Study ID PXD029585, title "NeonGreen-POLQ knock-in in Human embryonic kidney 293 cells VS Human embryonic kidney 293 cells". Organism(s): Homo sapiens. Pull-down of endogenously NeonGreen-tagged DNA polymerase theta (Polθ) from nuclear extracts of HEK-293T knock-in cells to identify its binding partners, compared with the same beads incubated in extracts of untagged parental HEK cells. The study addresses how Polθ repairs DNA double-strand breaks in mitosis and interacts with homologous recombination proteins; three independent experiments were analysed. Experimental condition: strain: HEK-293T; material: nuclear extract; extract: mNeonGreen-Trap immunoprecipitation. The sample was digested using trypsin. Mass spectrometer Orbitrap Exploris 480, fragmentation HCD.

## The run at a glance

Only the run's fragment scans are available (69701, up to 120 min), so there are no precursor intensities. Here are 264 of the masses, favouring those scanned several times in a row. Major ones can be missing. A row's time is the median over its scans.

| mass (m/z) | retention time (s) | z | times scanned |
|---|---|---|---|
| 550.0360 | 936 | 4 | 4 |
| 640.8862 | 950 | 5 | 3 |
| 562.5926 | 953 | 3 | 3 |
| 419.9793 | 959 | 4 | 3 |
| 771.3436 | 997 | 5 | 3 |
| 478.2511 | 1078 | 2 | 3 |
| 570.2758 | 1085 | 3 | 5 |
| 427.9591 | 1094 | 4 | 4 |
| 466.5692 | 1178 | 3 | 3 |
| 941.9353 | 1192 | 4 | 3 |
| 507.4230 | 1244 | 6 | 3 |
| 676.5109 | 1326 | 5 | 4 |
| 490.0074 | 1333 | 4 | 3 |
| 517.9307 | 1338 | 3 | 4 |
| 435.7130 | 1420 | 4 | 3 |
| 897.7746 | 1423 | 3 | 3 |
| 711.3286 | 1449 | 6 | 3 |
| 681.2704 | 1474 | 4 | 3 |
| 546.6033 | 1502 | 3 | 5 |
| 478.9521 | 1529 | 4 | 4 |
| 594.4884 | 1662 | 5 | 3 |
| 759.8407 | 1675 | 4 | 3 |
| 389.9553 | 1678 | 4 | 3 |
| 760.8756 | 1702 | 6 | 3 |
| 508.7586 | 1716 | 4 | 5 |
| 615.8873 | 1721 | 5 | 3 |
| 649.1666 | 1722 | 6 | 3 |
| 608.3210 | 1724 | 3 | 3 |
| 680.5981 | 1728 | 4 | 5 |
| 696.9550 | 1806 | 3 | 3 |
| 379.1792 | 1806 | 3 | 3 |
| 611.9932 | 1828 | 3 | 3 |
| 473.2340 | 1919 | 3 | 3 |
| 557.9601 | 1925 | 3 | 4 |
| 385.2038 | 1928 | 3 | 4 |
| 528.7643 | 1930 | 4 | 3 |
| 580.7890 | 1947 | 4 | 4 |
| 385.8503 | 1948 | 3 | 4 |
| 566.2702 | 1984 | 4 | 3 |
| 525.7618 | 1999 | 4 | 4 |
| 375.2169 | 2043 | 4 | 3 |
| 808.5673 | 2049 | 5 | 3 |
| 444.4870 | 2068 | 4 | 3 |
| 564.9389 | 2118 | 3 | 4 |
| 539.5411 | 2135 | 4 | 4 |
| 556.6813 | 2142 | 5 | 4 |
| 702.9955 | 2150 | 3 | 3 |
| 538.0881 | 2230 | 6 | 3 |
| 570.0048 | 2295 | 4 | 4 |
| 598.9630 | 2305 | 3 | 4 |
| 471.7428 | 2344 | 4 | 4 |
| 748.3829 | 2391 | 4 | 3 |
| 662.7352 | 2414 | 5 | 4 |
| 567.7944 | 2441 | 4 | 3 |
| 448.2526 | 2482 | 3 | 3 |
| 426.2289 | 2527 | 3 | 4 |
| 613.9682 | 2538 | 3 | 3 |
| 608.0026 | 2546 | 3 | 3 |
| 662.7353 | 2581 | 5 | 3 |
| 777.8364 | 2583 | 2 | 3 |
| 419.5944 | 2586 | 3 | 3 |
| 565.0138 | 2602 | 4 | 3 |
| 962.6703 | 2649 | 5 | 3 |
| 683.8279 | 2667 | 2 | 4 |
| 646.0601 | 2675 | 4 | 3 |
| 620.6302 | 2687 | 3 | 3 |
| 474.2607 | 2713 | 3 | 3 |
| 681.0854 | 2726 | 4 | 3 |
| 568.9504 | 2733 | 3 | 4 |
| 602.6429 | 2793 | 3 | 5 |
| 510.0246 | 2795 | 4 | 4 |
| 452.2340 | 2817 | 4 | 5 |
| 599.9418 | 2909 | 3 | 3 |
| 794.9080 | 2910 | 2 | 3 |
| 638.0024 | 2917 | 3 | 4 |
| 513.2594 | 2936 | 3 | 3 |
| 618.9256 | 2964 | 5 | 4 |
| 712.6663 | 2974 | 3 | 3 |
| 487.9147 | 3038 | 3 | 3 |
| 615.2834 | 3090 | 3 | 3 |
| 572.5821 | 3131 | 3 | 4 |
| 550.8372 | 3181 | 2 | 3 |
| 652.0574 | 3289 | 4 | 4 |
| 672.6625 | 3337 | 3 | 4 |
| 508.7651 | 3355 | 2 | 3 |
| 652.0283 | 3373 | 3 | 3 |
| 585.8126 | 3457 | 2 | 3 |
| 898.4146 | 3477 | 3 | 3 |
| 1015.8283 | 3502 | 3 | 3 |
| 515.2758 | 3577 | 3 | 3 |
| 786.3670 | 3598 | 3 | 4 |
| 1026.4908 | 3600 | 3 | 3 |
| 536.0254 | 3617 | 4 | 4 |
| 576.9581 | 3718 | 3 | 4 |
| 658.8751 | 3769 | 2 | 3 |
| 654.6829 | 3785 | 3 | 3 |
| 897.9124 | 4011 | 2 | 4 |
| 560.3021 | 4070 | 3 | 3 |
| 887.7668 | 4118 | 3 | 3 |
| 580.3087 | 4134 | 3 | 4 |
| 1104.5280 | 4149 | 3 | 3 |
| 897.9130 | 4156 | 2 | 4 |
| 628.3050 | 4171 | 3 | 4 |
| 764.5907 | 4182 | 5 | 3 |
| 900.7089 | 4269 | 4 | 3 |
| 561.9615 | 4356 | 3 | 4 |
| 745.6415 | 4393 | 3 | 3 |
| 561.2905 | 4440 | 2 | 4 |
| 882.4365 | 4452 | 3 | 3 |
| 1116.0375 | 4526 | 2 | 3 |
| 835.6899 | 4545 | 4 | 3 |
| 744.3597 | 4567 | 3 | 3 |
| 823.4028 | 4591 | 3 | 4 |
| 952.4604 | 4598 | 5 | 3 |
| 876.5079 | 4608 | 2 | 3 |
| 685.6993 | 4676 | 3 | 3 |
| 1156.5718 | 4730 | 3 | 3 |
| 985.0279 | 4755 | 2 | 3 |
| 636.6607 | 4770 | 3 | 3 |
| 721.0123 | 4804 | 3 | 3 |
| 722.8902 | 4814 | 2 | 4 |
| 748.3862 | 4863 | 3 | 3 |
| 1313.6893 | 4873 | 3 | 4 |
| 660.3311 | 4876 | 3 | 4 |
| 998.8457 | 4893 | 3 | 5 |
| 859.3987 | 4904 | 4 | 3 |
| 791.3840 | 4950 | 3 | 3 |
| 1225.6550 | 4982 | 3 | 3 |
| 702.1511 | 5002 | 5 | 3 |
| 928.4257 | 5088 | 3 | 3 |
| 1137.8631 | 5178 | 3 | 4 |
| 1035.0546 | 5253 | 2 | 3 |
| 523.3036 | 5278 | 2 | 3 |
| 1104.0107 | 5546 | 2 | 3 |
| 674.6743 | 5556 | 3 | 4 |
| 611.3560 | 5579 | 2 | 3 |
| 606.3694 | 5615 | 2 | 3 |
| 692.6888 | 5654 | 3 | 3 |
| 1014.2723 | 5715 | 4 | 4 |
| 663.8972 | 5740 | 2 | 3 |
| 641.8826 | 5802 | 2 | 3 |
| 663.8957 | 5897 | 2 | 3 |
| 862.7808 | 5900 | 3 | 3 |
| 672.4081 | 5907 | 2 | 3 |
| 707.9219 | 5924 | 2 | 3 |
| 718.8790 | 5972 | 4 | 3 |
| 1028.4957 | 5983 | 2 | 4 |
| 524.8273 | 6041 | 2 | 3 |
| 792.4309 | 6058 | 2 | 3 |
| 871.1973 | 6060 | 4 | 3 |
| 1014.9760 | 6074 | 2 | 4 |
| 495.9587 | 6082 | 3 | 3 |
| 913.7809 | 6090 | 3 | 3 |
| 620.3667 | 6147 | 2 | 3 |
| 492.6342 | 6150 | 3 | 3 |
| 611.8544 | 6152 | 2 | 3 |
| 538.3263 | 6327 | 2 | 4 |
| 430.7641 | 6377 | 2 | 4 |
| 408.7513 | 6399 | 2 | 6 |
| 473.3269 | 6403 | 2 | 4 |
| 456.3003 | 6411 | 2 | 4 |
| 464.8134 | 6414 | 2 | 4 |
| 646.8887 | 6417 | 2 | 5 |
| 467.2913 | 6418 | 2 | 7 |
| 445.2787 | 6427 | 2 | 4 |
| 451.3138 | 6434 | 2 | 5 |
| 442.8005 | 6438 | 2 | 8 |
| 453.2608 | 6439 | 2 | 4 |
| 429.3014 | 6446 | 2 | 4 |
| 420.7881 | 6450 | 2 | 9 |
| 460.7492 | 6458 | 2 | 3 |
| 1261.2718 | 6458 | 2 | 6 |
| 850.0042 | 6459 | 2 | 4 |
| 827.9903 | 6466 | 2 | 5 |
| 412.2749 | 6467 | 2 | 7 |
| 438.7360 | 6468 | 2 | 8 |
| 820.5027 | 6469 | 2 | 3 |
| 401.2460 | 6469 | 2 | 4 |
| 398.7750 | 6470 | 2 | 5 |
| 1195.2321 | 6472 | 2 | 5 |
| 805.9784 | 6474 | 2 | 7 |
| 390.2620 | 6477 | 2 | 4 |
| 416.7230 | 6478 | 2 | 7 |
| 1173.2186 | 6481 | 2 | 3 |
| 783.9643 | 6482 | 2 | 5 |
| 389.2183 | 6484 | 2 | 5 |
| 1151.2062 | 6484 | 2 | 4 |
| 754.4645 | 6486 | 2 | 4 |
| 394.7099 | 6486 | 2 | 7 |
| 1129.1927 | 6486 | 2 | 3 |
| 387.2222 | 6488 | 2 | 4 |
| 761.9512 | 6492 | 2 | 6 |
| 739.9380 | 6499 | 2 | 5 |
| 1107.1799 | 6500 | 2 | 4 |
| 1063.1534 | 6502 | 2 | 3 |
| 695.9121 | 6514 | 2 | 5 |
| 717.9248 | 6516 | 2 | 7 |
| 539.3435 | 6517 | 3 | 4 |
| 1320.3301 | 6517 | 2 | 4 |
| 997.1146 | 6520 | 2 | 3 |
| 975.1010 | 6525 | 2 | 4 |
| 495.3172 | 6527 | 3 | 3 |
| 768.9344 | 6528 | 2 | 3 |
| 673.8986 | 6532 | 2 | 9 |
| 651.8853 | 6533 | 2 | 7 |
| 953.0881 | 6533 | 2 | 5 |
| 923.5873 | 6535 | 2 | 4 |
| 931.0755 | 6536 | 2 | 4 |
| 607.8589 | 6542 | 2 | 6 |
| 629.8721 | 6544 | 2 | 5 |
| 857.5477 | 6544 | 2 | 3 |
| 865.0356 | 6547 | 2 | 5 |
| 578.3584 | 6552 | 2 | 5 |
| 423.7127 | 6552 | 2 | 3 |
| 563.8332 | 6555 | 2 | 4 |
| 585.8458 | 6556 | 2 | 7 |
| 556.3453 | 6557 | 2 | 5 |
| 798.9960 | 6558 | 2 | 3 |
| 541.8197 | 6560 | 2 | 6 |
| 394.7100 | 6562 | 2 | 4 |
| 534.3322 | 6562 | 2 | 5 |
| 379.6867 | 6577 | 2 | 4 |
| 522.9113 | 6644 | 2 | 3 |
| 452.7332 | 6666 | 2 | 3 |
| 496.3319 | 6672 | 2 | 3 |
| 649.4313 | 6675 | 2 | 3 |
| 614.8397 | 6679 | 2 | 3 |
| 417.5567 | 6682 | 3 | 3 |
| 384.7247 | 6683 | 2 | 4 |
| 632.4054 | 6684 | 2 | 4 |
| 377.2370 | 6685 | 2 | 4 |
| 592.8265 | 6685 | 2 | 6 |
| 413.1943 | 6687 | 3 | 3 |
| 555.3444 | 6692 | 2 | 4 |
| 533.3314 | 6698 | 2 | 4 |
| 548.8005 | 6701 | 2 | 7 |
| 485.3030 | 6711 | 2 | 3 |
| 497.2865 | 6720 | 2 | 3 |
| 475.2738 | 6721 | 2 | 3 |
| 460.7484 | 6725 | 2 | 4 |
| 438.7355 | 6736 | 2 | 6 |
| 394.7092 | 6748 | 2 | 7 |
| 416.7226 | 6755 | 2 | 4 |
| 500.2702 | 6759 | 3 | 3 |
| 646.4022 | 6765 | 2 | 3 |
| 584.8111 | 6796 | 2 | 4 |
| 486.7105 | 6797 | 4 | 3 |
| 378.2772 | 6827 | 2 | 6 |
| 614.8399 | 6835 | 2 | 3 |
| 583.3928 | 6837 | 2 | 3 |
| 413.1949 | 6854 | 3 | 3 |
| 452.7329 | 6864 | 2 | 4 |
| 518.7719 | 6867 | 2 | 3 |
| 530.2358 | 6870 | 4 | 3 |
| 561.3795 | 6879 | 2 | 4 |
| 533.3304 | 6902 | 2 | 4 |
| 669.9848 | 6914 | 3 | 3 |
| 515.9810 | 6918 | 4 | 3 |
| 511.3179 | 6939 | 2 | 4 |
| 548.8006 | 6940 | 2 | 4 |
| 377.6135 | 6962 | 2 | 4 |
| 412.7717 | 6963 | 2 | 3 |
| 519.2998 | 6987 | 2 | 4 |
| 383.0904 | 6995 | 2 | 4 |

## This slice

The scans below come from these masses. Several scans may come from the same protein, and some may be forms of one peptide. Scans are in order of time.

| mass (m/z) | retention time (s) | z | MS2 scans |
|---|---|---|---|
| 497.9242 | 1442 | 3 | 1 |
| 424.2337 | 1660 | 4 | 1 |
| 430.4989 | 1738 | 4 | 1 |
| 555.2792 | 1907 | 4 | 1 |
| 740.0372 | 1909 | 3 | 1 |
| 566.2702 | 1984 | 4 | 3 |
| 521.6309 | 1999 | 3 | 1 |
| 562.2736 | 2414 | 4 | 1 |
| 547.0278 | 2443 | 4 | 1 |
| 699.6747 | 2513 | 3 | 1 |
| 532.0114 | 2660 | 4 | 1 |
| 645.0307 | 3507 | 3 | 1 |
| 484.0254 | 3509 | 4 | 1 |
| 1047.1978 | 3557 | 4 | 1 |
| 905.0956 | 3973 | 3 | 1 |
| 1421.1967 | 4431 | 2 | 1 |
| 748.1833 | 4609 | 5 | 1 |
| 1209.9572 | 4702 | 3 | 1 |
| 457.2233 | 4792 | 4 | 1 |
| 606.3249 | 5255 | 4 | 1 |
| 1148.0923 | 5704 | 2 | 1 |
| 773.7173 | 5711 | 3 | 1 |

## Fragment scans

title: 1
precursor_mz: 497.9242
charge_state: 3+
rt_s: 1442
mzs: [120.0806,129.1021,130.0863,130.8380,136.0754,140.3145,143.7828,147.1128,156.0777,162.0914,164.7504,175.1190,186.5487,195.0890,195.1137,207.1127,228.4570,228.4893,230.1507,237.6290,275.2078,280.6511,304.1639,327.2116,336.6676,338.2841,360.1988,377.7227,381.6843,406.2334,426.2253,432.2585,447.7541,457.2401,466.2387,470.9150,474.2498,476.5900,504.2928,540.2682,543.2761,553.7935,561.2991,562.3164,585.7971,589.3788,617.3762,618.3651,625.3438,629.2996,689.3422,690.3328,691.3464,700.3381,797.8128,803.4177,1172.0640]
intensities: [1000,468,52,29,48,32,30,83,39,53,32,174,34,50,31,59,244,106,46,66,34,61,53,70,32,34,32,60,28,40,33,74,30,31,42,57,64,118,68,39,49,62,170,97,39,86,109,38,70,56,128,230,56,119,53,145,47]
Identified fragments: 175.1190 y_1 +R; 304.1639 y_2 +E; 432.2585 y_3 +K; 561.2991 y_4 +E; 690.3328 y_5 +E; 803.4177 y_6 +L; 327.2116 b_3 +RGL; 474.2498 b_4 +M(+15.99); 237.6290 b_4^2+; 689.3422 b_6 +SQ; 466.2387 b_8^2+ +LE; 336.6676 y_5-18^2+; 543.2761 b_5-18; 625.3438 b_6-64; 457.2401 b_8-18^2+; 585.7971 b_10-18^2+; 476.5900 p-64^3+
Leading candidate: RGLM(+15.99)SQLEEKER
Confidence in the match: very high, 99%
Not ruled out: none found

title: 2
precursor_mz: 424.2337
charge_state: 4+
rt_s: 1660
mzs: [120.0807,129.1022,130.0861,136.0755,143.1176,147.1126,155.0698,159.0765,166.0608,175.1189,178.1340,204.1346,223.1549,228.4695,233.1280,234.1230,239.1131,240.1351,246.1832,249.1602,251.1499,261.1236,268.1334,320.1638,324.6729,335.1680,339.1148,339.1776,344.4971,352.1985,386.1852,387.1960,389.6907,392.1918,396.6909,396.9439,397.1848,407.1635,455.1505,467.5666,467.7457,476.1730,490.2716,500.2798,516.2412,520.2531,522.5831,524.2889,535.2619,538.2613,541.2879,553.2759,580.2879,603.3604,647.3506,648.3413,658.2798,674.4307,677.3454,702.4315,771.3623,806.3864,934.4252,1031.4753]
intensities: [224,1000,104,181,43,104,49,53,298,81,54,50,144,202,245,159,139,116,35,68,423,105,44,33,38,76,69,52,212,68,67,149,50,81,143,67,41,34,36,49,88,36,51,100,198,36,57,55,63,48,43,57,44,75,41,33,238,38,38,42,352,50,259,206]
Identified fragments: 175.1189 y_1 +R; 677.3454 y_5; 339.1776 y_5^2+; 806.3864 y_6 +E; 467.7457 y_7^2+ +K; 524.2889 y_8^2+ +L; 387.1960 b_3 +RTE; 500.2798 b_4 +L; 647.3506 b_5 +F; 120.0807 immonium F
Leading candidate: RTELFLKEHDHLR
Confidence in the match: high, 90%
Not ruled out: none found

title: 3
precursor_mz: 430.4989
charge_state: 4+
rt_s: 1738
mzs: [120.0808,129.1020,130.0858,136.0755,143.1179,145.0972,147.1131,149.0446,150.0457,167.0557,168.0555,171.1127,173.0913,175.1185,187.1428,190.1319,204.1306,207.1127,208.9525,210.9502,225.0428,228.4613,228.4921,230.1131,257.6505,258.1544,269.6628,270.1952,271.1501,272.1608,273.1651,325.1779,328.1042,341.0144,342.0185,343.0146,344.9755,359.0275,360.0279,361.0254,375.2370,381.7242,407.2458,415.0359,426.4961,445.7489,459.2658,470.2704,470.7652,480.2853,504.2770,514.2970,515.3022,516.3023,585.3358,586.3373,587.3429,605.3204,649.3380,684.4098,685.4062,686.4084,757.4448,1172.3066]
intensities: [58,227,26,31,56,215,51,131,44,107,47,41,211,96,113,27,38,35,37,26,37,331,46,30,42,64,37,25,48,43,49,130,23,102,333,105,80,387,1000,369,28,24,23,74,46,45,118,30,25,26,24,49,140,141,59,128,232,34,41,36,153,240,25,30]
Identified fragments: 175.1185 y_1 +R; 459.2658 y_4 +GNI; 270.1952 b_2 +RL; 407.2458 b_3 +H; 204.1306 b_3^2+; 325.1779 b_5^2+ +NQ; 381.7242 b_6^2+ +L; 445.7489 b_7^2+ +Q; 470.2704 y_8-18^2+; 470.7652 y_8-17^2+; 504.2770 b_4-17
Leading candidate: RLHNQLQELKGNIR
Confidence in the match: high, 90%
Not ruled out: none found

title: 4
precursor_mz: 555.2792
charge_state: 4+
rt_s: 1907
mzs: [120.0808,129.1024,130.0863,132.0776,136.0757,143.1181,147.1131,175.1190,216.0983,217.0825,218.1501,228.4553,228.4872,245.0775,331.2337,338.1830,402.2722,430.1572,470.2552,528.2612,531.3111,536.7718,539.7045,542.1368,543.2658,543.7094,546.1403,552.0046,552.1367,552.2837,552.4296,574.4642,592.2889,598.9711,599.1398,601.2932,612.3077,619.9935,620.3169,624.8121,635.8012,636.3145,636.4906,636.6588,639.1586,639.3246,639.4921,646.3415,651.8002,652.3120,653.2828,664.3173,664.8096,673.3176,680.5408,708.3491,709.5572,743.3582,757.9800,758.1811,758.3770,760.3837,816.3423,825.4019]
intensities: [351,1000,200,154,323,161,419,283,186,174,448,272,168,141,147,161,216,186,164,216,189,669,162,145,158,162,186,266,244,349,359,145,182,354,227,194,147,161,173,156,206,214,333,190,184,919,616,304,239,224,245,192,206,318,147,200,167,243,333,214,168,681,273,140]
Identified fragments: 147.1131 y_1 +K; 218.1501 y_2 +A; 331.2337 y_3 +I; 402.2722 y_4 +A; 531.3111 y_5 +E; 646.3415 y_6 +D; 760.3837 y_7 +N; 536.7718 b_9^2+; 601.2932 b_10^2+ +E; 673.3176 b_12^2+ +SG; 129.1024 y_1-18; 130.0863 y_1-17; 743.3582 y_7-17; 470.2552 b_8-18^2+; 528.2612 b_9-17^2+; 592.2889 b_10-18^2+; 635.8012 b_11-18^2+; 664.3173 b_12-18^2+; 664.8096 b_12-17^2+; 430.1572 int. NDEA
Leading candidate: RKELSQNTDESGLNDEAIAK
Confidence in the match: very high, 99%
Not ruled out: none found

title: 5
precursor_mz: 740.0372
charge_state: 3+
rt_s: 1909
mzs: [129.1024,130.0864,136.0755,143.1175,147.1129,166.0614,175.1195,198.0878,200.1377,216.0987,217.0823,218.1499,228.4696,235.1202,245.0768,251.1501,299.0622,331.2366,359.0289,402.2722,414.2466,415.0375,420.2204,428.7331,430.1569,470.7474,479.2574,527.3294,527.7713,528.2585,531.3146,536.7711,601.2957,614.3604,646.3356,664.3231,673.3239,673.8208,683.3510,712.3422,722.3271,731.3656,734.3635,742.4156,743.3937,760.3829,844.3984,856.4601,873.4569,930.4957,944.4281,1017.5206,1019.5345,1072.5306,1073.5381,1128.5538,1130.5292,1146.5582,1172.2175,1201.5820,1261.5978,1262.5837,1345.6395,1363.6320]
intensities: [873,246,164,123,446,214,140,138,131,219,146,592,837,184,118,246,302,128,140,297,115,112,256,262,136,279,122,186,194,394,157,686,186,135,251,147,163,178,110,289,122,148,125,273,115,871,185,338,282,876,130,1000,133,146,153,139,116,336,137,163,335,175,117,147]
The same neutral mass as scan 4, in a different charge state and at about the same time. Shared peaks include that scan's b_12^2+, y_1, y_2, y_3, y_4, y_5, y_6 and y_7.
Identified fragments: 147.1129 y_1 +K; 218.1499 y_2 +A; 331.2366 y_3 +I; 402.2722 y_4 +A; 531.3146 y_5 +E; 646.3356 y_6 +D; 760.3829 y_7 +N; 873.4569 y_8 +L; 930.4957 y_9 +G; 1017.5206 y_10 +S; 1146.5582 y_11 +E; 1261.5978 y_12 +D; 414.2466 b_3 +RKE; 527.3294 b_4 +L; 614.3604 b_5 +S; 742.4156 b_6 +Q; 856.4601 b_7 +N; 428.7331 b_7^2+; 479.2574 b_8^2+ +T; 1072.5306 b_9 +D; 536.7711 b_9^2+; 1201.5820 b_10 +E; 601.2957 b_10^2+; 1345.6395 b_12 +SG; 673.3239 b_12^2+; 844.3984 b_15^2+ +LND; 944.4281 b_17^2+ +EA; 129.1024 y_1-18; 130.0864 y_1-17; 200.1377 y_2-18; 1128.5538 y_11-18; 420.2204 b_7-17^2+; 470.7474 b_8-17^2+; 527.7713 b_9-18^2+; 528.2585 b_9-17^2+; 664.3231 b_12-18^2+; 734.3635 p-17^3+; 198.0878 int. SQ-18; 216.0987 int. SQ; 217.0823 int. TD; 245.0768 int. DE; 430.1569 int. NDEA; 673.8208 b_12^2+ iso1; 1073.5381 b_9 iso1
Leading candidate: RKELSQNTDESGLNDEAIAK
Confidence in the match: very high, 99%
Not ruled out: none found

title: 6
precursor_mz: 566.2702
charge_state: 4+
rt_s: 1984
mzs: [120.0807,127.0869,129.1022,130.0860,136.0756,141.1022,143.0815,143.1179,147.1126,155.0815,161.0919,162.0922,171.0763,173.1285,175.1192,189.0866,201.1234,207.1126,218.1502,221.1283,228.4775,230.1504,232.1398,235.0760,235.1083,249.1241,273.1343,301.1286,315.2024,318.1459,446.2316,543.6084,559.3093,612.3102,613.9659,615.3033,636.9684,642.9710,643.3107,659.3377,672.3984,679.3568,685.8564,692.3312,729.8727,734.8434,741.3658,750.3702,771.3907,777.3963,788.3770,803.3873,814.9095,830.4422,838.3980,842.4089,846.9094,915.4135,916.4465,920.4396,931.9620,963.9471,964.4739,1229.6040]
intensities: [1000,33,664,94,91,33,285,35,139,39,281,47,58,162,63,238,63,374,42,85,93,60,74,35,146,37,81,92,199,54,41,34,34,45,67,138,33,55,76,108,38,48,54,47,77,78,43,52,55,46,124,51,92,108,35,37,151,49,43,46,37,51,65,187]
Identified fragments: 147.1126 y_1 +K; 218.1502 y_2 +A; 315.2024 y_3 +P; 659.3377 y_6 +SEQ; 788.3770 y_7 +E; 1229.6040 y_11; 615.3033 y_11^2+; 679.3568 y_12^2+ +K; 729.8727 y_13^2+ +T; 803.3873 y_14^2+ +M(+15.99); 846.9094 y_15^2+ +S; 920.4396 y_16^2+ +F; 613.9659 y_16^3+; 963.9471 y_17^2+ +S; 642.9710 y_17^3+; 189.0866 b_2 +ST; 129.1022 y_1-18; 130.0860 y_1-17; 201.1234 y_2-17; 771.3907 y_14-64^2+; 814.9095 y_15-64^2+; 838.3980 y_15-17^2+; 931.9620 y_17-64^2+; 171.0763 b_2-18; 318.1459 b_3-18; 161.0919 a_2; 207.1126 int. FS-28; 221.1283 int. TF-28; 230.1504 int. TK; 235.0760 int. SM(+15.99); 235.1083 int. FS; 249.1241 int. TF; 120.0807 immonium F; 643.3107 y_17^3+ iso1
Leading candidate: STFSFSM(+15.99)TKPSEKESEQPAK
Confidence in the match: very high, 99%
Not ruled out: none found

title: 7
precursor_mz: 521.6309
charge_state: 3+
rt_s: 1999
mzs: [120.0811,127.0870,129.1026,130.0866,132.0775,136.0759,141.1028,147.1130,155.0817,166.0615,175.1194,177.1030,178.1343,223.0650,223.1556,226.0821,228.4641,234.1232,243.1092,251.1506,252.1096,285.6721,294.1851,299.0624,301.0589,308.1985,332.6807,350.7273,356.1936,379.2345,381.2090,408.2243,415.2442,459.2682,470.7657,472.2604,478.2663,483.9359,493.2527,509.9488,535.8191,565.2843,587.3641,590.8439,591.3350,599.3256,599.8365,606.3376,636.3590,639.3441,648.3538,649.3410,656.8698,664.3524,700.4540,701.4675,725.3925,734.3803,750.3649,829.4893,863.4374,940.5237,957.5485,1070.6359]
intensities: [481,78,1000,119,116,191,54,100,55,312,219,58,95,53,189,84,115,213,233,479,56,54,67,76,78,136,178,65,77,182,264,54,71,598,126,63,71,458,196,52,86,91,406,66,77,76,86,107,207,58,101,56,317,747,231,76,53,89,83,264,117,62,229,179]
Relative to scan 3, this peptide measures about 156.10 Da lighter. The peaks in common include scan 3's y_1 and y_4. Moved by the same mass: that scan's b_3 to 251.1506 (b_2 here).
Identified fragments: 175.1194 y_1 +R; 459.2682 y_4 +GNI; 587.3641 y_5 +K; 294.1851 y_5^2+; 700.4540 y_6 +L; 350.7273 y_6^2+; 829.4893 y_7 +E; 415.2442 y_7^2+; 957.5485 y_8 +Q; 1070.6359 y_9 +L; 535.8191 y_9^2+; 656.8698 y_11^2+ +NQ; 725.3925 y_12^2+ +H; 483.9359 y_12^3+; 251.1506 b_2 +LH; 493.2527 b_4 +NQ; 606.3376 b_5 +L; 863.4374 b_7 +QE; 285.6721 y_5-17^2+; 940.5237 y_8-17; 470.7657 y_8-17^2+; 590.8439 y_10-18^2+; 591.3350 y_10-17^2+; 648.3538 y_11-17^2+; 223.1556 a_2; 243.1092 int. NQ; 252.1096 int. HN; 356.1936 int. NQL
Leading candidate: LHNQLQELKGNIR
Confidence in the match: very high, 99%
Not ruled out: none found

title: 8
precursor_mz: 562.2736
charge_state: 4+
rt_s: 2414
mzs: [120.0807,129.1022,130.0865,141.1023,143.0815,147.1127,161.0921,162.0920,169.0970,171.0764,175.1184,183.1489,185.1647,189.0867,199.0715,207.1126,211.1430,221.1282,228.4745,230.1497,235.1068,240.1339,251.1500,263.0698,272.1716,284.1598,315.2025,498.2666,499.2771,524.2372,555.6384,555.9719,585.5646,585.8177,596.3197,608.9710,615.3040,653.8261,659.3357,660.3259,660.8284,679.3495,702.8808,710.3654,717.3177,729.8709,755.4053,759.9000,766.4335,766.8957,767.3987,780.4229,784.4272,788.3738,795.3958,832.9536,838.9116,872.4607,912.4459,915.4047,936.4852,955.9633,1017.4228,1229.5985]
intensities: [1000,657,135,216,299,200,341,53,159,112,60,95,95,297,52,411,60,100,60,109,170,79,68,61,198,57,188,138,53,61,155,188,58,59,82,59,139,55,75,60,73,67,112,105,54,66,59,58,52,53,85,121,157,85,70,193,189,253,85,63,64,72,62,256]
Against scan 6, this peptide measures about 15.99 Da lighter. Shared peaks include scan 6's y_1, y_3, y_6, y_7, y_11, y_11^2+, y_12^2+ and y_13^2+. Moved by the same mass, divided by the ion's charge: scan 6's y_14^2+ to 795.3958, y_15^2+ to 838.9116, y_16^2+ to 912.4459, y_17^2+ to 955.9633.
Identified fragments: 147.1127 y_1 +K; 315.2025 y_3 +PA; 659.3357 y_6 +SEQ; 788.3738 y_7 +E; 1229.5985 y_11; 615.3040 y_11^2+; 679.3495 y_12^2+ +K; 729.8709 y_13^2+ +T; 795.3958 y_14^2+ +M; 838.9116 y_15^2+ +S; 912.4459 y_16^2+ +F; 955.9633 y_17^2+ +S; 189.0867 b_2 +ST; 129.1022 y_1-18; 130.0865 y_1-17; 171.0764 b_2-18; 161.0921 a_2; 120.0807 immonium F
Leading candidate: STFSFSMTKPSEKESEQPAK
Confidence in the match: very high, 99%
Not ruled out: none found

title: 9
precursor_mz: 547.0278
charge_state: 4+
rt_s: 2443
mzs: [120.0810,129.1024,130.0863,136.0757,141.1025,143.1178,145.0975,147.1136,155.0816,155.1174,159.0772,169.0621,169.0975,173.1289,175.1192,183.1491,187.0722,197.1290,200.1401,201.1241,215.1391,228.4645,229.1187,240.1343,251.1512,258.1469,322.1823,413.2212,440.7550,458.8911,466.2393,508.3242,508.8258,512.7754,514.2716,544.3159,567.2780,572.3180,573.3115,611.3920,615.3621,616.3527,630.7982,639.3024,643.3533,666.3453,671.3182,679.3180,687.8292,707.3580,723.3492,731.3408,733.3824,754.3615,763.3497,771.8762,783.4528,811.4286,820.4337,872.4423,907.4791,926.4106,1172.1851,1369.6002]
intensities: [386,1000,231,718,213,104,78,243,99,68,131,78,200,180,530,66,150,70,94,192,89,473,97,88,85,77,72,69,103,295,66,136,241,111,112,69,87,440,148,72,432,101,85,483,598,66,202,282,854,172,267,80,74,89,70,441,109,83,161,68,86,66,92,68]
Identified fragments: 175.1192 y_1 +R; 671.3182 y_5; 639.3024 y_10^2+; 687.8292 y_11^2+ +P; 458.8911 y_11^3+; 723.3492 y_12^2+ +A; 771.8762 y_13^2+ +P; 258.1469 b_5^2+; 572.3180 b_6 +G; 643.3533 b_7 +A; 322.1823 b_7^2+; 811.4286 b_9 +PA; 630.7982 y_10-17^2+; 679.3180 y_11-17^2+; 763.3497 y_13-17^2+; 615.3621 a_7; 783.4528 a_9; 141.1025 int. AP-28; 159.0772 int. GT; 169.0975 int. AP; 173.1289 int. LS-28; 197.1290 int. TL-18; 201.1241 int. LS; 215.1391 int. TL; 240.1343 int. APA; 754.3615 int. PTRHDF; 120.0810 immonium F
Leading candidate: RGTLSGAPAPPTRHDFSFDR
Confidence in the match: high, 90%
Not ruled out: none found

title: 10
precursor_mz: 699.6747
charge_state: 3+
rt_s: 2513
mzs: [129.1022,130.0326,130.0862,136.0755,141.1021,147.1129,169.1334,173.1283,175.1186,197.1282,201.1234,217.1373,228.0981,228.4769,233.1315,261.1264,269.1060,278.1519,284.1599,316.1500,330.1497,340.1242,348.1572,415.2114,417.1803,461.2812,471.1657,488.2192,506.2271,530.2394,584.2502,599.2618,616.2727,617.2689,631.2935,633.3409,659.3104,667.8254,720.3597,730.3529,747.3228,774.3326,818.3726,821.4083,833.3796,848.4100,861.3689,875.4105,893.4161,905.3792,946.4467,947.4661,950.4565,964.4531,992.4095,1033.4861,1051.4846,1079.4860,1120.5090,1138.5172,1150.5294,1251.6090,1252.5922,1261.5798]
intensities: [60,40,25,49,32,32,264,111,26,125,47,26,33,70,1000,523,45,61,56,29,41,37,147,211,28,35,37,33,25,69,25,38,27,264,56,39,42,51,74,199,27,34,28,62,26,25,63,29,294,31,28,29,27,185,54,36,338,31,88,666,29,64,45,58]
Identified fragments: 175.1186 y_1 +R; 461.2812 y_4 +SKA; 633.3409 y_6 +GD; 821.4083 y_8 +TS; 950.4565 y_9 +E; 1079.4860 y_10 +E; 1150.5294 y_11 +A; 201.1234 b_2 +SL; 316.1500 b_3 +D; 720.3597 b_6 +FKE; 848.4100 b_7 +Q; 947.4661 b_8 +V; 173.1283 a_2
Leading candidate: SLDFKEQVAEETSGDSKAR
Confidence in the match: high, 90%
Not ruled out: none found
Another precursor seems to contribute: M(+15.99)LSSAYISDHMK, 2+, precursor 699.82. Ions: 147.1129 y_1; 261.1264 b_2; 278.1519 y_2; 348.1572 b_3; 415.2114 y_3; 506.2271 b_5; 530.2394 y_4; 617.2689 y_5; 730.3529 y_6; 893.4161 y_7; 964.4531 y_8; 1051.4846 y_9; 1138.5172 y_10

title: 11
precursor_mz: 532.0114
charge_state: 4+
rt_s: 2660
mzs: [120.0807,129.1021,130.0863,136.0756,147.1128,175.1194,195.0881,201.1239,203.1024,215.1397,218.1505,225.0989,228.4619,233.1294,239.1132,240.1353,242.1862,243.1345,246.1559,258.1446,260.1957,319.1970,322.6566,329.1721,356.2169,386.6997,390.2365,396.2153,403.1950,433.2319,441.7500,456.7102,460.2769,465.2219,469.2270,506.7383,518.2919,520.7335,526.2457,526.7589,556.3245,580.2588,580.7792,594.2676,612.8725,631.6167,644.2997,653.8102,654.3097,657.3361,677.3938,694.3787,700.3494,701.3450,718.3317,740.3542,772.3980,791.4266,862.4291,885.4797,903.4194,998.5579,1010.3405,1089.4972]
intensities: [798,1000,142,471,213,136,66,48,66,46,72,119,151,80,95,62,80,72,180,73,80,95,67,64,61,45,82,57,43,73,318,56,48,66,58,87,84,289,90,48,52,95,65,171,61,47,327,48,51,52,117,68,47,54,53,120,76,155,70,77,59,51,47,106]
Identified fragments: 147.1128 y_1 +K; 460.2769 y_4 +ALE; 694.3787 y_6 +YA; 791.4266 y_7 +P; 396.2153 y_7^2+; 225.0989 b_2 +SH; 718.3317 b_6; 456.7102 b_8^2+ +HG; 520.7335 b_9^2+ +Q; 594.2676 b_10^2+ +F; 129.1021 y_1-18; 130.0863 y_1-17; 258.1446 y_2-18; 403.1950 int. PYAA; 120.0807 immonium F; 136.0756 immonium Y
Leading candidate: SHQEHVHGQFFPYAALEK
Confidence in the match: very high, 99%
Not ruled out: none found
Another precursor seems to contribute: IKEIILLKPEGDAR, 3+, precursor 532.32. Ions: 175.1194 y_1; 242.1862 b_2; 246.1559 y_2; 644.2997 y_6; 772.3980 y_7; 885.4797 y_8; 998.5579 y_9

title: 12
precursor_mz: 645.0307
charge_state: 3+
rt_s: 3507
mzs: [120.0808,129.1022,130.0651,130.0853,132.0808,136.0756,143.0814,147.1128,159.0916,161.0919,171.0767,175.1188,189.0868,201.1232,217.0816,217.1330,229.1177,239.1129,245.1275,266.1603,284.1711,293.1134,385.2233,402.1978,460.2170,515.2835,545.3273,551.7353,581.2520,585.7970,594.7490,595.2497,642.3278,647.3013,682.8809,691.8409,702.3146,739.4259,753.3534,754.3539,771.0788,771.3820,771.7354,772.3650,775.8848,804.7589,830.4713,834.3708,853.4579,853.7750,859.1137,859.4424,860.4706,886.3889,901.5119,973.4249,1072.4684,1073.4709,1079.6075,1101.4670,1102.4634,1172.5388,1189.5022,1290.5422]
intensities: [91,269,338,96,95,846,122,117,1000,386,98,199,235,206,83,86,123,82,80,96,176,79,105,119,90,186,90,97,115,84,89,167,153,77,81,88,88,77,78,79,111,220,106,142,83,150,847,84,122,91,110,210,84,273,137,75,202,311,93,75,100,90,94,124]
Identified fragments: 147.1128 y_1 +K; 545.3273 y_5; 1079.6075 y_9; 682.8809 y_11^2+ +WV; 739.4259 y_12^2+ +L; 229.1177 b_2 +VE; 129.1022 y_1-18; 130.0853 y_1-17; 201.1232 a_2; 136.0756 immonium Y; 159.0916 immonium W
Leading candidate: VENLLWVDKYKPTSLK
Confidence in the match: high, 90%
Not ruled out: none found

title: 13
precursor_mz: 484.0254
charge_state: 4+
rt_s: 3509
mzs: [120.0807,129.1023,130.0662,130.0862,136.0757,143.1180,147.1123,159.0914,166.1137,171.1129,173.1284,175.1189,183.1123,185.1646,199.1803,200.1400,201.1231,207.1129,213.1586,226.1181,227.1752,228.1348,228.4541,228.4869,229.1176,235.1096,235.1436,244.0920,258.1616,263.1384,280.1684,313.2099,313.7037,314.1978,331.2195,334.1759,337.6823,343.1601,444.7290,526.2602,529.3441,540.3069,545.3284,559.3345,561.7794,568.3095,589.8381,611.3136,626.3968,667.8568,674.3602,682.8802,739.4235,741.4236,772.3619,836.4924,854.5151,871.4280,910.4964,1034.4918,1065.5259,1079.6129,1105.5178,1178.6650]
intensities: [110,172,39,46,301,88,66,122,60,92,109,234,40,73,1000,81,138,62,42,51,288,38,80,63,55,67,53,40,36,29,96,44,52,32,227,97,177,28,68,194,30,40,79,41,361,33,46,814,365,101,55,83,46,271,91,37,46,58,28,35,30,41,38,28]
Same neutral mass as scan 12, at another charge and at about the same time. Shared peaks include scan 12's b_2, y_1, y_5, y_9, y_11^2+ and y_12^2+.
Identified fragments: 147.1123 y_1 +K; 545.3284 y_5; 836.4924 y_7 +YK; 1079.6129 y_9 +DK; 540.3069 y_9^2+; 1178.6650 y_10 +V; 589.8381 y_10^2+; 682.8802 y_11^2+ +W; 739.4235 y_12^2+ +L; 229.1176 b_2 +VE; 343.1601 b_3 +N; 129.1023 y_1-18; 130.0862 y_1-17; 674.3602 y_11-17^2+; 201.1231 a_2; 136.0757 immonium Y; 159.0914 immonium W
Leading candidate: VENLLWVDKYKPTSLK
Confidence in the match: very high, 99%
Not ruled out: none found

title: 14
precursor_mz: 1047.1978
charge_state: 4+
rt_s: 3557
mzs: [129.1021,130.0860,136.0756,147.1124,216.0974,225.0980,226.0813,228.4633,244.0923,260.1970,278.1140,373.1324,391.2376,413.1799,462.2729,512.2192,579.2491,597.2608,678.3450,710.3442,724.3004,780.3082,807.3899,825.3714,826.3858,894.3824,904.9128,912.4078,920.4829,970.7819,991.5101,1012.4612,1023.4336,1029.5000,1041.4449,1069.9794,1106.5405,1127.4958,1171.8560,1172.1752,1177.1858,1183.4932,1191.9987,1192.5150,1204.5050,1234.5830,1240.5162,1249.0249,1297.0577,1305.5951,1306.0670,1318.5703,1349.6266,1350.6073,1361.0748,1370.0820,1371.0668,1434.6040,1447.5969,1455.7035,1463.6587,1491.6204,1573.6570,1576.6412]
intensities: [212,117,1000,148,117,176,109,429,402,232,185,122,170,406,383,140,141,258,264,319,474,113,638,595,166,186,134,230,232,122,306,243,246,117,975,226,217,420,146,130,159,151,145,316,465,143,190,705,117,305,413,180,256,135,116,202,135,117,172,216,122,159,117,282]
Identified fragments: 147.1124 y_1 +K; 260.1970 y_2 +I; 391.2376 y_3 +M; 462.2729 y_4 +A; 678.3450 y_6 +TD; 807.3899 y_7 +E; 920.4829 y_8 +I; 991.5101 y_9 +A; 1106.5405 y_10 +D; 1234.5830 y_11 +Q; 1349.6266 y_12 +D; 904.9128 y_16^2+; 1012.4612 y_18^2+ +SQ; 1069.9794 y_19^2+ +D; 1127.4958 y_20^2+ +D; 1191.9987 y_21^2+ +E; 1249.0249 y_22^2+ +N; 1370.0820 y_24^2+ +EL; 1434.6040 y_25^2+ +E; 1491.6204 y_26^2+ +N; 225.0980 b_2 +HS; 413.1799 b_4 +TS; 597.2608 b_6 +PS; 710.3442 b_7 +L; 825.3714 b_8 +D; 912.4078 b_9 +S; 1041.4449 b_10 +E; 1204.5050 b_11 +Y; 1318.5703 b_12 +N; 1447.5969 b_13 +E; 724.3004 b_13^2+; 1576.6412 b_14 +E; 129.1021 y_1-18; 130.0860 y_1-17; 1183.4932 y_21-17^2+; 1240.5162 y_22-17^2+; 1297.0577 y_23-17^2+; 1361.0748 y_24-18^2+; 579.2491 b_6-18; 894.3824 b_9-18; 1023.4336 b_10-18; 512.2192 b_10-18^2+; 780.3082 b_14-17^2+; 216.0974 int. SQ; 226.0813 int. NE-18; 244.0923 int. NE; 278.1140 int. YN; 373.1324 int. NEE; 136.0756 immonium Y
Leading candidate: HSTSPSLDSEYNEELNEDDSQSDEKDQDAIETDAMIK
Confidence in the match: very high, 99%
Not ruled out: none found

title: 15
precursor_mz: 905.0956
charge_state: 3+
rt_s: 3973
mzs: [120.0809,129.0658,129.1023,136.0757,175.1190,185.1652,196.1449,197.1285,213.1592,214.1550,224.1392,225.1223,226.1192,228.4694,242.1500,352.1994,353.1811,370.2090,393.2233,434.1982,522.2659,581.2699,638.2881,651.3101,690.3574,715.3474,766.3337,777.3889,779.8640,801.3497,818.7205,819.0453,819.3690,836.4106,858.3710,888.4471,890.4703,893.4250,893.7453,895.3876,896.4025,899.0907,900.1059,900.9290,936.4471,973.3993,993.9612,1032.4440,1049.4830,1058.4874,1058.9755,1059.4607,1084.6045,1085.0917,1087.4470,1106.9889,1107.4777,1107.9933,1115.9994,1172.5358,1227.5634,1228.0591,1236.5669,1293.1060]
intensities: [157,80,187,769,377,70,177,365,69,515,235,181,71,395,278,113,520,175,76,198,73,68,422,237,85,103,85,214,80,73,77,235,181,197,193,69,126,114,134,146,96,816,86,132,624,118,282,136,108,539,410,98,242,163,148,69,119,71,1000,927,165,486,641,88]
Identified fragments: 175.1190 y_1 +R; 393.2233 y_3 +FA; 522.2659 y_4 +E; 651.3101 y_5 +E; 766.3337 y_6 +D; 895.3876 y_7 +E; 1032.4440 y_8 +H; 715.3474 y_11^2+ +RQL; 779.8640 y_12^2+ +E; 836.4106 y_13^2+ +L; 900.9290 y_14^2+ +E; 936.4471 y_15^2+ +A; 993.9612 y_16^2+ +D; 1058.4874 y_17^2+ +E; 1115.9994 y_18^2+ +D; 1172.5358 y_19^2+ +L; 1236.5669 y_20^2+ +Q; 1293.1060 y_21^2+ +L; 242.1500 b_2 +QL; 370.2090 b_3 +Q; 1049.4830 y_17-18^2+; 1106.9889 y_18-18^2+; 1107.4777 y_18-17^2+; 1227.5634 y_20-18^2+; 1228.0591 y_20-17^2+; 224.1392 b_2-18; 225.1223 b_2-17; 352.1994 b_3-18; 353.1811 b_3-17; 896.4025 b_8-17; 214.1550 a_2; 899.0907 p-18^3+; 120.0809 immonium F
Leading candidate: QLQLDEDAELERQLHEDEEFAR
Confidence in the match: very high, 99%
Not ruled out: none found

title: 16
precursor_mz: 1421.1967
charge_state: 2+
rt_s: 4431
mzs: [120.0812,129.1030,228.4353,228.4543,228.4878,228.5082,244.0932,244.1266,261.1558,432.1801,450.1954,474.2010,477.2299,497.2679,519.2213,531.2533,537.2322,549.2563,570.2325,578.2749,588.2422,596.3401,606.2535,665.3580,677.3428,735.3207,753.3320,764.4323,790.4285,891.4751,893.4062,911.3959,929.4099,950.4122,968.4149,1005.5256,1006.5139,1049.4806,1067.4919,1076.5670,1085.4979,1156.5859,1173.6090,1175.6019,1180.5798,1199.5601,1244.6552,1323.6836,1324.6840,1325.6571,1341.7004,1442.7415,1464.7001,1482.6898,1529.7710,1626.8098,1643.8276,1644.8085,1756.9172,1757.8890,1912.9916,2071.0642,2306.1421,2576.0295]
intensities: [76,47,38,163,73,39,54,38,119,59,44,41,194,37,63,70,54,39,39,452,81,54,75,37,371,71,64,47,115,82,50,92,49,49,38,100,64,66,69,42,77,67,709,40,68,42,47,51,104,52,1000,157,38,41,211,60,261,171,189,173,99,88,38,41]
Identified fragments: 261.1558 y_2 +NK; 477.2299 y_4 +SE; 578.2749 y_5 +T; 677.3428 y_6 +V; 790.4285 y_7 +I; 891.4751 y_8 +T; 1005.5256 y_9 +N; 1076.5670 y_10 +A; 1173.6090 y_11 +P; 1244.6552 y_12 +A; 1341.7004 y_13 +P; 1442.7415 y_14 +T; 1529.7710 y_15 +S; 1643.8276 y_16 +N; 1756.9172 y_17 +I; 1912.9916 y_19 +GV; 2071.0642 y_21 +GT; 537.2322 b_6; 929.4099 b_10; 1085.4979 b_12 +GV; 129.1030 y_1-18; 244.1266 y_2-17; 1156.5859 y_11-17; 1323.6836 y_13-18; 1324.6840 y_13-17; 1626.8098 y_16-17; 1325.6571 y_27-17^2+; 244.0932 b_3-18; 519.2213 b_6-18; 606.2535 b_7-18; 753.3320 b_8-18; 911.3959 b_10-18; 968.4149 b_11-18; 1067.4919 b_12-18; 1180.5798 b_13-18; 1482.6898 b_16-18; 497.2679 int. PANTI; 596.3401 int. PANTIV; 120.0812 immonium F
Leading candidate: SSSAGFSFGTGVINSTPAPANTIVTSENK
Confidence in the match: very high, 99%
Not ruled out: none found

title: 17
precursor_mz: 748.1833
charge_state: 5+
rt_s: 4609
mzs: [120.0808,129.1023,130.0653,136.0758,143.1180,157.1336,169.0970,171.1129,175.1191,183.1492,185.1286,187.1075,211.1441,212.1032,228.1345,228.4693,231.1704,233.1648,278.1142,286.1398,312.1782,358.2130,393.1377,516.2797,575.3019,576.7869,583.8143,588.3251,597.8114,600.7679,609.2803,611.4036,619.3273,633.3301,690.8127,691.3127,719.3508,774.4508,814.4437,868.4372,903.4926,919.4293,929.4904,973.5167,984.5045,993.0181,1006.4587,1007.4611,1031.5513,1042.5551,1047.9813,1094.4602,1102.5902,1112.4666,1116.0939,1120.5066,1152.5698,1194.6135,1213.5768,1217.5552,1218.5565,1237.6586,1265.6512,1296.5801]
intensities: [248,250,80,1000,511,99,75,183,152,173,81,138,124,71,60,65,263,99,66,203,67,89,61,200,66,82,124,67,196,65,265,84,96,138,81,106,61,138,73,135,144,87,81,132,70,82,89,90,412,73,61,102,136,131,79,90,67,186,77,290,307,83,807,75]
Identified fragments: 973.5167 y_10; 993.0181 y_18^2+; 1042.5551 y_19^2+ +V; 1116.0939 y_20^2+ +F; 814.4437 y_22^3+ +PL; 1112.4666 b_9; 1296.5801 b_11 +IA; 129.1023 y_1-18; 984.5045 y_18-17^2+; 1094.4602 b_9-18; 358.2130 int. PLF; 120.0808 immonium F; 136.0758 immonium Y
Leading candidate: SDLFFHDYSIAPLFVQENYIHVKPVAAGGDMKK
Confidence in the match: low, 60%
Not ruled out: none found
Another precursor seems to contribute: GLDVEDVKFVINYDYPNSSEDYIHR, 4+, precursor 747.61. Ions: 171.1129 b_2; 175.1191 y_1; 286.1398 b_3; 312.1782 y_2; 588.3251 y_4; 919.4293 y_7; 1006.4587 y_8; 1120.5066 y_9; 1217.5552 y_10

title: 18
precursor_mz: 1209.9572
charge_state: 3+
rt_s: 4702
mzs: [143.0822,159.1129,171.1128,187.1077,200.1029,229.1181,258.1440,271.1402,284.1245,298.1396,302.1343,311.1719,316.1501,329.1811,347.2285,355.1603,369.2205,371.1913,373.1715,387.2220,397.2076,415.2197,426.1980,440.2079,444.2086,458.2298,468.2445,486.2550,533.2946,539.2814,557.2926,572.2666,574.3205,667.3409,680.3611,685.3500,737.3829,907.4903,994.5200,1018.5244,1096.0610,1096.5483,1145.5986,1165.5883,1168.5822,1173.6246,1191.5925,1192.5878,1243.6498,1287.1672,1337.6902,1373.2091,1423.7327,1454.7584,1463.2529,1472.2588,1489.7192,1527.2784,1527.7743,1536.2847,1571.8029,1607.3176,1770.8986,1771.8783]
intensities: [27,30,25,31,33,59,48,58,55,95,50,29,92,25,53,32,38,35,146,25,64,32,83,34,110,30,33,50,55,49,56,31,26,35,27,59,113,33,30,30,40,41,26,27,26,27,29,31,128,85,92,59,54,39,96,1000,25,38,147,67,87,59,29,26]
Identified fragments: 347.2285 y_3 +SLK; 533.2946 y_5 +GE; 680.3611 y_6 +F; 737.3829 y_7 +G; 907.4903 y_9 +GI; 994.5200 y_10 +S; 1168.5822 y_12 +SS; 1489.7192 y_15 +SSF; 1770.8986 y_18 +PAI; 1096.0610 y_21^2+ +YTR; 1145.5986 y_22^2+ +V; 1243.6498 y_24^2+ +PV; 1287.1672 y_25^2+ +S; 1337.6902 y_26^2+ +T; 1373.2091 y_27^2+ +A; 1423.7327 y_28^2+ +T; 1472.2588 y_29^2+ +P; 1536.2847 y_30^2+ +Q; 1571.8029 y_31^2+ +A; 1607.3176 y_32^2+ +A; 229.1181 b_2 +ID; 316.1501 b_3 +S; 415.2197 b_4 +V; 486.2550 b_5 +A; 557.2926 b_6 +A; 685.3500 b_7 +Q; 258.1440 y_5-18^2+; 1463.2529 y_29-18^2+; 1527.2784 y_30-18^2+; 1527.7743 y_30-17^2+; 298.1396 b_3-18; 397.2076 b_4-18; 468.2445 b_5-18; 539.2814 b_6-18; 667.3409 b_7-18; 387.2220 a_4; 143.0822 int. AA; 159.1129 int. SV-28; 171.1128 int. VA; 187.1077 int. SV; 200.1029 int. AQ; 271.1402 int. AAQ; 284.1245 int. DSV-18; 302.1343 int. DSV; 329.1811 int. SVAA; 371.1913 int. PTAT; 373.1715 int. DSVA
Leading candidate: IDSVAAQPTATSPVVYTRPAISSFSSSGIGFGESLK
Confidence in the match: very high, 99%
Not ruled out: none found

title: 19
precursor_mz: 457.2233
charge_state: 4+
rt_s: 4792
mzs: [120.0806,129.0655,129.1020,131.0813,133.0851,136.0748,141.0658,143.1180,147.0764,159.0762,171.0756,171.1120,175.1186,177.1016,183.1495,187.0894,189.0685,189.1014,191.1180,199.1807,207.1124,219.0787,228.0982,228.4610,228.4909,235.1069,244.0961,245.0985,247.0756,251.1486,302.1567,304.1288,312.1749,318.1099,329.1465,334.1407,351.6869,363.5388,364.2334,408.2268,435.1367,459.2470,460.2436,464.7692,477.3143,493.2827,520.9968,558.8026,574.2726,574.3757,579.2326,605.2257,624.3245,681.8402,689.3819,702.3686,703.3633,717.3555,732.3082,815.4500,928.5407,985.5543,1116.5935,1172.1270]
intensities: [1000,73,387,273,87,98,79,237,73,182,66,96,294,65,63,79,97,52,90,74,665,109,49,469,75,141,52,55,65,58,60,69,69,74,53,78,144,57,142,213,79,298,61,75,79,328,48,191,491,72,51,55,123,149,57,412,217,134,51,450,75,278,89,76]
Identified fragments: 175.1186 y_1 +R; 312.1749 y_2 +H; 459.2470 y_3 +F; 574.2726 y_4 +D; 702.3686 y_5 +K; 351.6869 y_5^2+; 815.4500 y_6 +L; 408.2268 y_6^2+; 928.5407 y_7 +I; 464.7692 y_7^2+; 985.5543 y_8 +G; 493.2827 y_8^2+; 1116.5935 y_9 +M; 558.8026 y_9^2+; 624.3245 y_10^2+ +M; 681.8402 y_11^2+ +D; 717.3555 y_12^2+ +A; 159.0762 b_2 +AS; 579.2326 b_6; 141.0658 b_2-18; 228.0982 b_3-18; 131.0813 a_2; 143.1180 int. GI-28; 171.1120 int. GI; 189.0685 int. MG; 207.1124 int. SF-28; 219.0787 int. DM-28; 235.1069 int. SF; 247.0756 int. DM; 318.1099 int. ADM; 334.1407 int. FAD; 435.1367 int. DMMG; 120.0806 immonium F
Leading candidate: ASSFADMMGILKDFHR
Confidence in the match: very high, 99%
Not ruled out: none found

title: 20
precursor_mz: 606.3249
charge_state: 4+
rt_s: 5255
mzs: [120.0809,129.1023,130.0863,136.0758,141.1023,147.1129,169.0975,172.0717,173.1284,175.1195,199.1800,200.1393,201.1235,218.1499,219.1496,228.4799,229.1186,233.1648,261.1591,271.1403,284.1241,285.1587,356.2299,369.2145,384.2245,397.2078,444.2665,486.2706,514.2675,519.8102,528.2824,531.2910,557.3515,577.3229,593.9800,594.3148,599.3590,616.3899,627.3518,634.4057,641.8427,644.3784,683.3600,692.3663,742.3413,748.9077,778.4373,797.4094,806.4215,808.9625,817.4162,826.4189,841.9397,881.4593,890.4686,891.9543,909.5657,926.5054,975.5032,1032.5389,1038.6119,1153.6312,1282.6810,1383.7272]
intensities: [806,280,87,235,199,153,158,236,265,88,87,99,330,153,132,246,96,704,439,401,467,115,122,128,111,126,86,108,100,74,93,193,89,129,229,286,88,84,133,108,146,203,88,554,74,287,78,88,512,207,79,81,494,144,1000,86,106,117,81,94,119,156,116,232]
Identified fragments: 147.1129 y_1 +K; 218.1499 y_2 +A; 384.2245 y_7^2+; 1153.6312 y_10 +RT(+27.99)T; 577.3229 y_10^2+; 1282.6810 y_11 +E; 641.8427 y_11^2+; 1383.7272 y_12 +T; 692.3663 y_12^2+; 129.1023 y_1-18; 130.0863 y_1-17; 200.1393 y_2-18; 201.1235 y_2-17; 683.3600 y_12-18^2+
Leading candidate: DAQQQVKALGTERT(+27.99)TLEGHLAK
Confidence in the match: very low, 20%
Not ruled out: DAQQQVKALGTERTT(+27.99)LEGHLAK, very low, 20%
The peaks do not settle the modification site.

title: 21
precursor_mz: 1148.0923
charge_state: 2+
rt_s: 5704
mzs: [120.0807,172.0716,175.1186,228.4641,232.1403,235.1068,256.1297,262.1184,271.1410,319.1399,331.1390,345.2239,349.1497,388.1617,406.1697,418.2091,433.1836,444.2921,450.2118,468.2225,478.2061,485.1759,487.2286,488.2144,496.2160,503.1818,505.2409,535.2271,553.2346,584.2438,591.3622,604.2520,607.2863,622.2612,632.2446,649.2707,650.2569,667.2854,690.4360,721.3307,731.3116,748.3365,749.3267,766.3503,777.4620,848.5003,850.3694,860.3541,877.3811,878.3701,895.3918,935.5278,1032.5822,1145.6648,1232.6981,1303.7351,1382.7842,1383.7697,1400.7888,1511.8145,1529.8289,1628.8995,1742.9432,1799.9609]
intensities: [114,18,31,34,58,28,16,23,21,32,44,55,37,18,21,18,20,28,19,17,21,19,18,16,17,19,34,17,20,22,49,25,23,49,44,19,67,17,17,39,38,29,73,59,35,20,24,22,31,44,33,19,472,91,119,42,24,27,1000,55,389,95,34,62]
Identified fragments: 175.1186 y_1 +R; 232.1403 y_2 +G; 345.2239 y_3 +L; 444.2921 y_4 +V; 591.3622 y_5 +F; 777.4620 y_7 +SV; 848.5003 y_8 +A; 935.5278 y_9 +S; 1032.5822 y_10 +P; 1145.6648 y_11 +L; 1232.6981 y_12 +S; 1303.7351 y_13 +A; 1400.7888 y_14 +P; 1529.8289 y_15 +E; 1628.8995 y_16 +V; 1742.9432 y_17 +N; 1799.9609 y_18 +G; 262.1184 b_3 +GGF; 349.1497 b_4 +S; 496.2160 b_5 +F; 553.2346 b_6 +G; 667.2854 b_7 +N; 766.3503 b_8 +V; 895.3918 b_9 +E; 1382.7842 y_14-18; 1383.7697 y_14-17; 1511.8145 y_15-18; 331.1390 b_4-18; 478.2061 b_5-18; 535.2271 b_6-18; 649.2707 b_7-18; 650.2569 b_7-17; 748.3365 b_8-18; 749.3267 b_8-17; 877.3811 b_9-18; 878.3701 b_9-17; 468.2225 a_5; 172.0716 int. GN; 235.1068 int. FS; 256.1297 int. PAS; 271.1410 int. GNV; 319.1399 int. FGN; 406.1697 int. SFGN; 418.2091 int. FGNV; 120.0807 immonium F
Leading candidate: GGFSFGNVEPASLPSASVFVLGR
Confidence in the match: very high, 99%
Not ruled out: none found

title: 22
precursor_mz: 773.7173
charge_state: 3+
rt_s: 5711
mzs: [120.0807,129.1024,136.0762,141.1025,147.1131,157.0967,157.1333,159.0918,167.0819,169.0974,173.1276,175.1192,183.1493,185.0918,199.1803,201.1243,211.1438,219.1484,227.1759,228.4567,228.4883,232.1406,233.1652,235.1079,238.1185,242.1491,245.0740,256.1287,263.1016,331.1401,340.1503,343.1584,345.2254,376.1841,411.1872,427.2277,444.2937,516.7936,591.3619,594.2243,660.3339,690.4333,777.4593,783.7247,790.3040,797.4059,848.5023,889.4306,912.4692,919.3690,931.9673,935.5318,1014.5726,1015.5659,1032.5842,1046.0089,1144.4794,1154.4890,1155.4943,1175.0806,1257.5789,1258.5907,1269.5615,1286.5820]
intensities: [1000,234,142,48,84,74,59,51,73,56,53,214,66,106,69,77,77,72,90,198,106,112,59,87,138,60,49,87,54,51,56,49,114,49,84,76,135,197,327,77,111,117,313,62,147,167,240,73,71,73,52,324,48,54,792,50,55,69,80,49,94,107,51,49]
Compared with scan 21, the neutral mass is about 23.96 Da heavier. Recurring here: that scan's y_2, y_3, y_4, y_5, y_7, y_8, y_9 and y_10.
Identified fragments: 175.1192 y_1 +R; 232.1406 y_2 +G; 345.2254 y_3 +L; 444.2937 y_4 +V; 591.3619 y_5 +F; 690.4333 y_6 +V; 777.4593 y_7 +S; 848.5023 y_8 +A; 935.5318 y_9 +S; 1032.5842 y_10 +P; 516.7936 y_10^2+; 912.4692 y_18^2+; 1014.5726 y_10-18; 1015.5659 y_10-17; 331.1401 b_4-18; 1269.5615 b_13-18; 141.1025 int. PA-28; 157.0967 int. PS-28; 167.0819 int. PS-18; 169.0974 int. PA; 173.1276 int. SL-28; 183.1493 int. LP-28; 185.0918 int. PS; 201.1243 int. SL; 211.1438 int. LP; 235.1079 int. FS; 238.1185 int. PAS-18; 256.1287 int. PAS; 120.0807 immonium F
Leading candidate: GGFSFGNVEPASLPSASVFVLGR with an aluminium ion in place of three protons (+23.958 Da); the site is not settled
Confidence in the match: high, 90%
Not ruled out: none found

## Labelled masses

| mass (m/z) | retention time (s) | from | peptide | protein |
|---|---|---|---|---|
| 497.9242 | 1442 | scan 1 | RGLM(+15.99)SQLEEKER | KIFC1 |
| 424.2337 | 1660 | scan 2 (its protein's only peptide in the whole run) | RTELFLKEHDHLR | GOSR1 (rests on one peptide) |
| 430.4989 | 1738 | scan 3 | RLHNQLQELKGNIR | KIFC1 |
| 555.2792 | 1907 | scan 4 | RKELSQNTDESGLNDEAIAK | RFC1 |
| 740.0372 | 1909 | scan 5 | RKELSQNTDESGLNDEAIAK | RFC1 |
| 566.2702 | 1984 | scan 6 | STFSFSM(+15.99)TKPSEKESEQPAK | NUP153 |
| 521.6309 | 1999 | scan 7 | LHNQLQELKGNIR | KIFC1 |
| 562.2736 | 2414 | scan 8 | STFSFSMTKPSEKESEQPAK | NUP153 |
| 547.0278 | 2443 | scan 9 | RGTLSGAPAPPTRHDFSFDR | KIFC1 |
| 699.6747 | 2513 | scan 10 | SLDFKEQVAEETSGDSKAR | RFC1 |
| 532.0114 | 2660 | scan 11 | SHQEHVHGQFFPYAALEK | ZFHX4 |
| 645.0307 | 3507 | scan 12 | VENLLWVDKYKPTSLK | RFC1 |
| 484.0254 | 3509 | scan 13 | VENLLWVDKYKPTSLK | RFC1 |
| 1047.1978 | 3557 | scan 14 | HSTSPSLDSEYNEELNEDDSQSDEKDQDAIETDAMIK | RFC1 |
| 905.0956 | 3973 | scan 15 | QLQLDEDAELERQLHEDEEFAR | RFC1 |
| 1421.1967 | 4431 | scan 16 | SSSAGFSFGTGVINSTPAPANTIVTSENK | NUP153 |
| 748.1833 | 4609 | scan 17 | SDLFFHDYSIAPLFVQENYIHVKPVAAGGDMKK (uncertain) | RFC1, if the peptide is right |
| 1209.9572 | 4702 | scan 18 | IDSVAAQPTATSPVVYTRPAISSFSSSGIGFGESLK | NUP153 |
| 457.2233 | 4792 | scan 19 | ASSFADMMGILKDFHR | MTFR1L |
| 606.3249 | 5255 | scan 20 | DAQQQVKALGTERT(+27.99)TLEGHLAK (only a guess) | KIFC1, if the peptide is right |
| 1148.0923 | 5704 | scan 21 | GGFSFGNVEPASLPSASVFVLGR | NUP153 |
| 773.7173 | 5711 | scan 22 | GGFSFGNVEPASLPSASVFVLGR with an aluminium ion in place of three protons (+23.958 Da); the site is not settled | NUP153 |

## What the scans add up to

- Scans 1, 3, 7 and 9: 4 peptides of Kinesin-like protein KIFC1 (KIFC1, Q9BW19). These scans cover residues 242-253, 299-312 and 357-376 of its 673 residues. Scan 20 may belong here too.
- Scans 4, 5, 10, 12, 13, 14 and 15: 5 peptides of Replication factor C subunit 1 (RFC1, P35251). These scans cover residues 186-227, 552-570, 581-596 and 1085-1121 of its 1148 residues. Scan 17 may belong here too.
- Scans 6, 8, 16, 18, 21 and 22: 4 peptides of Nuclear pore complex protein Nup153 (NUP153, P49790). These scans cover residues 622-657, 1017-1045, 1080-1102 and 1149-1168 of its 1475 residues.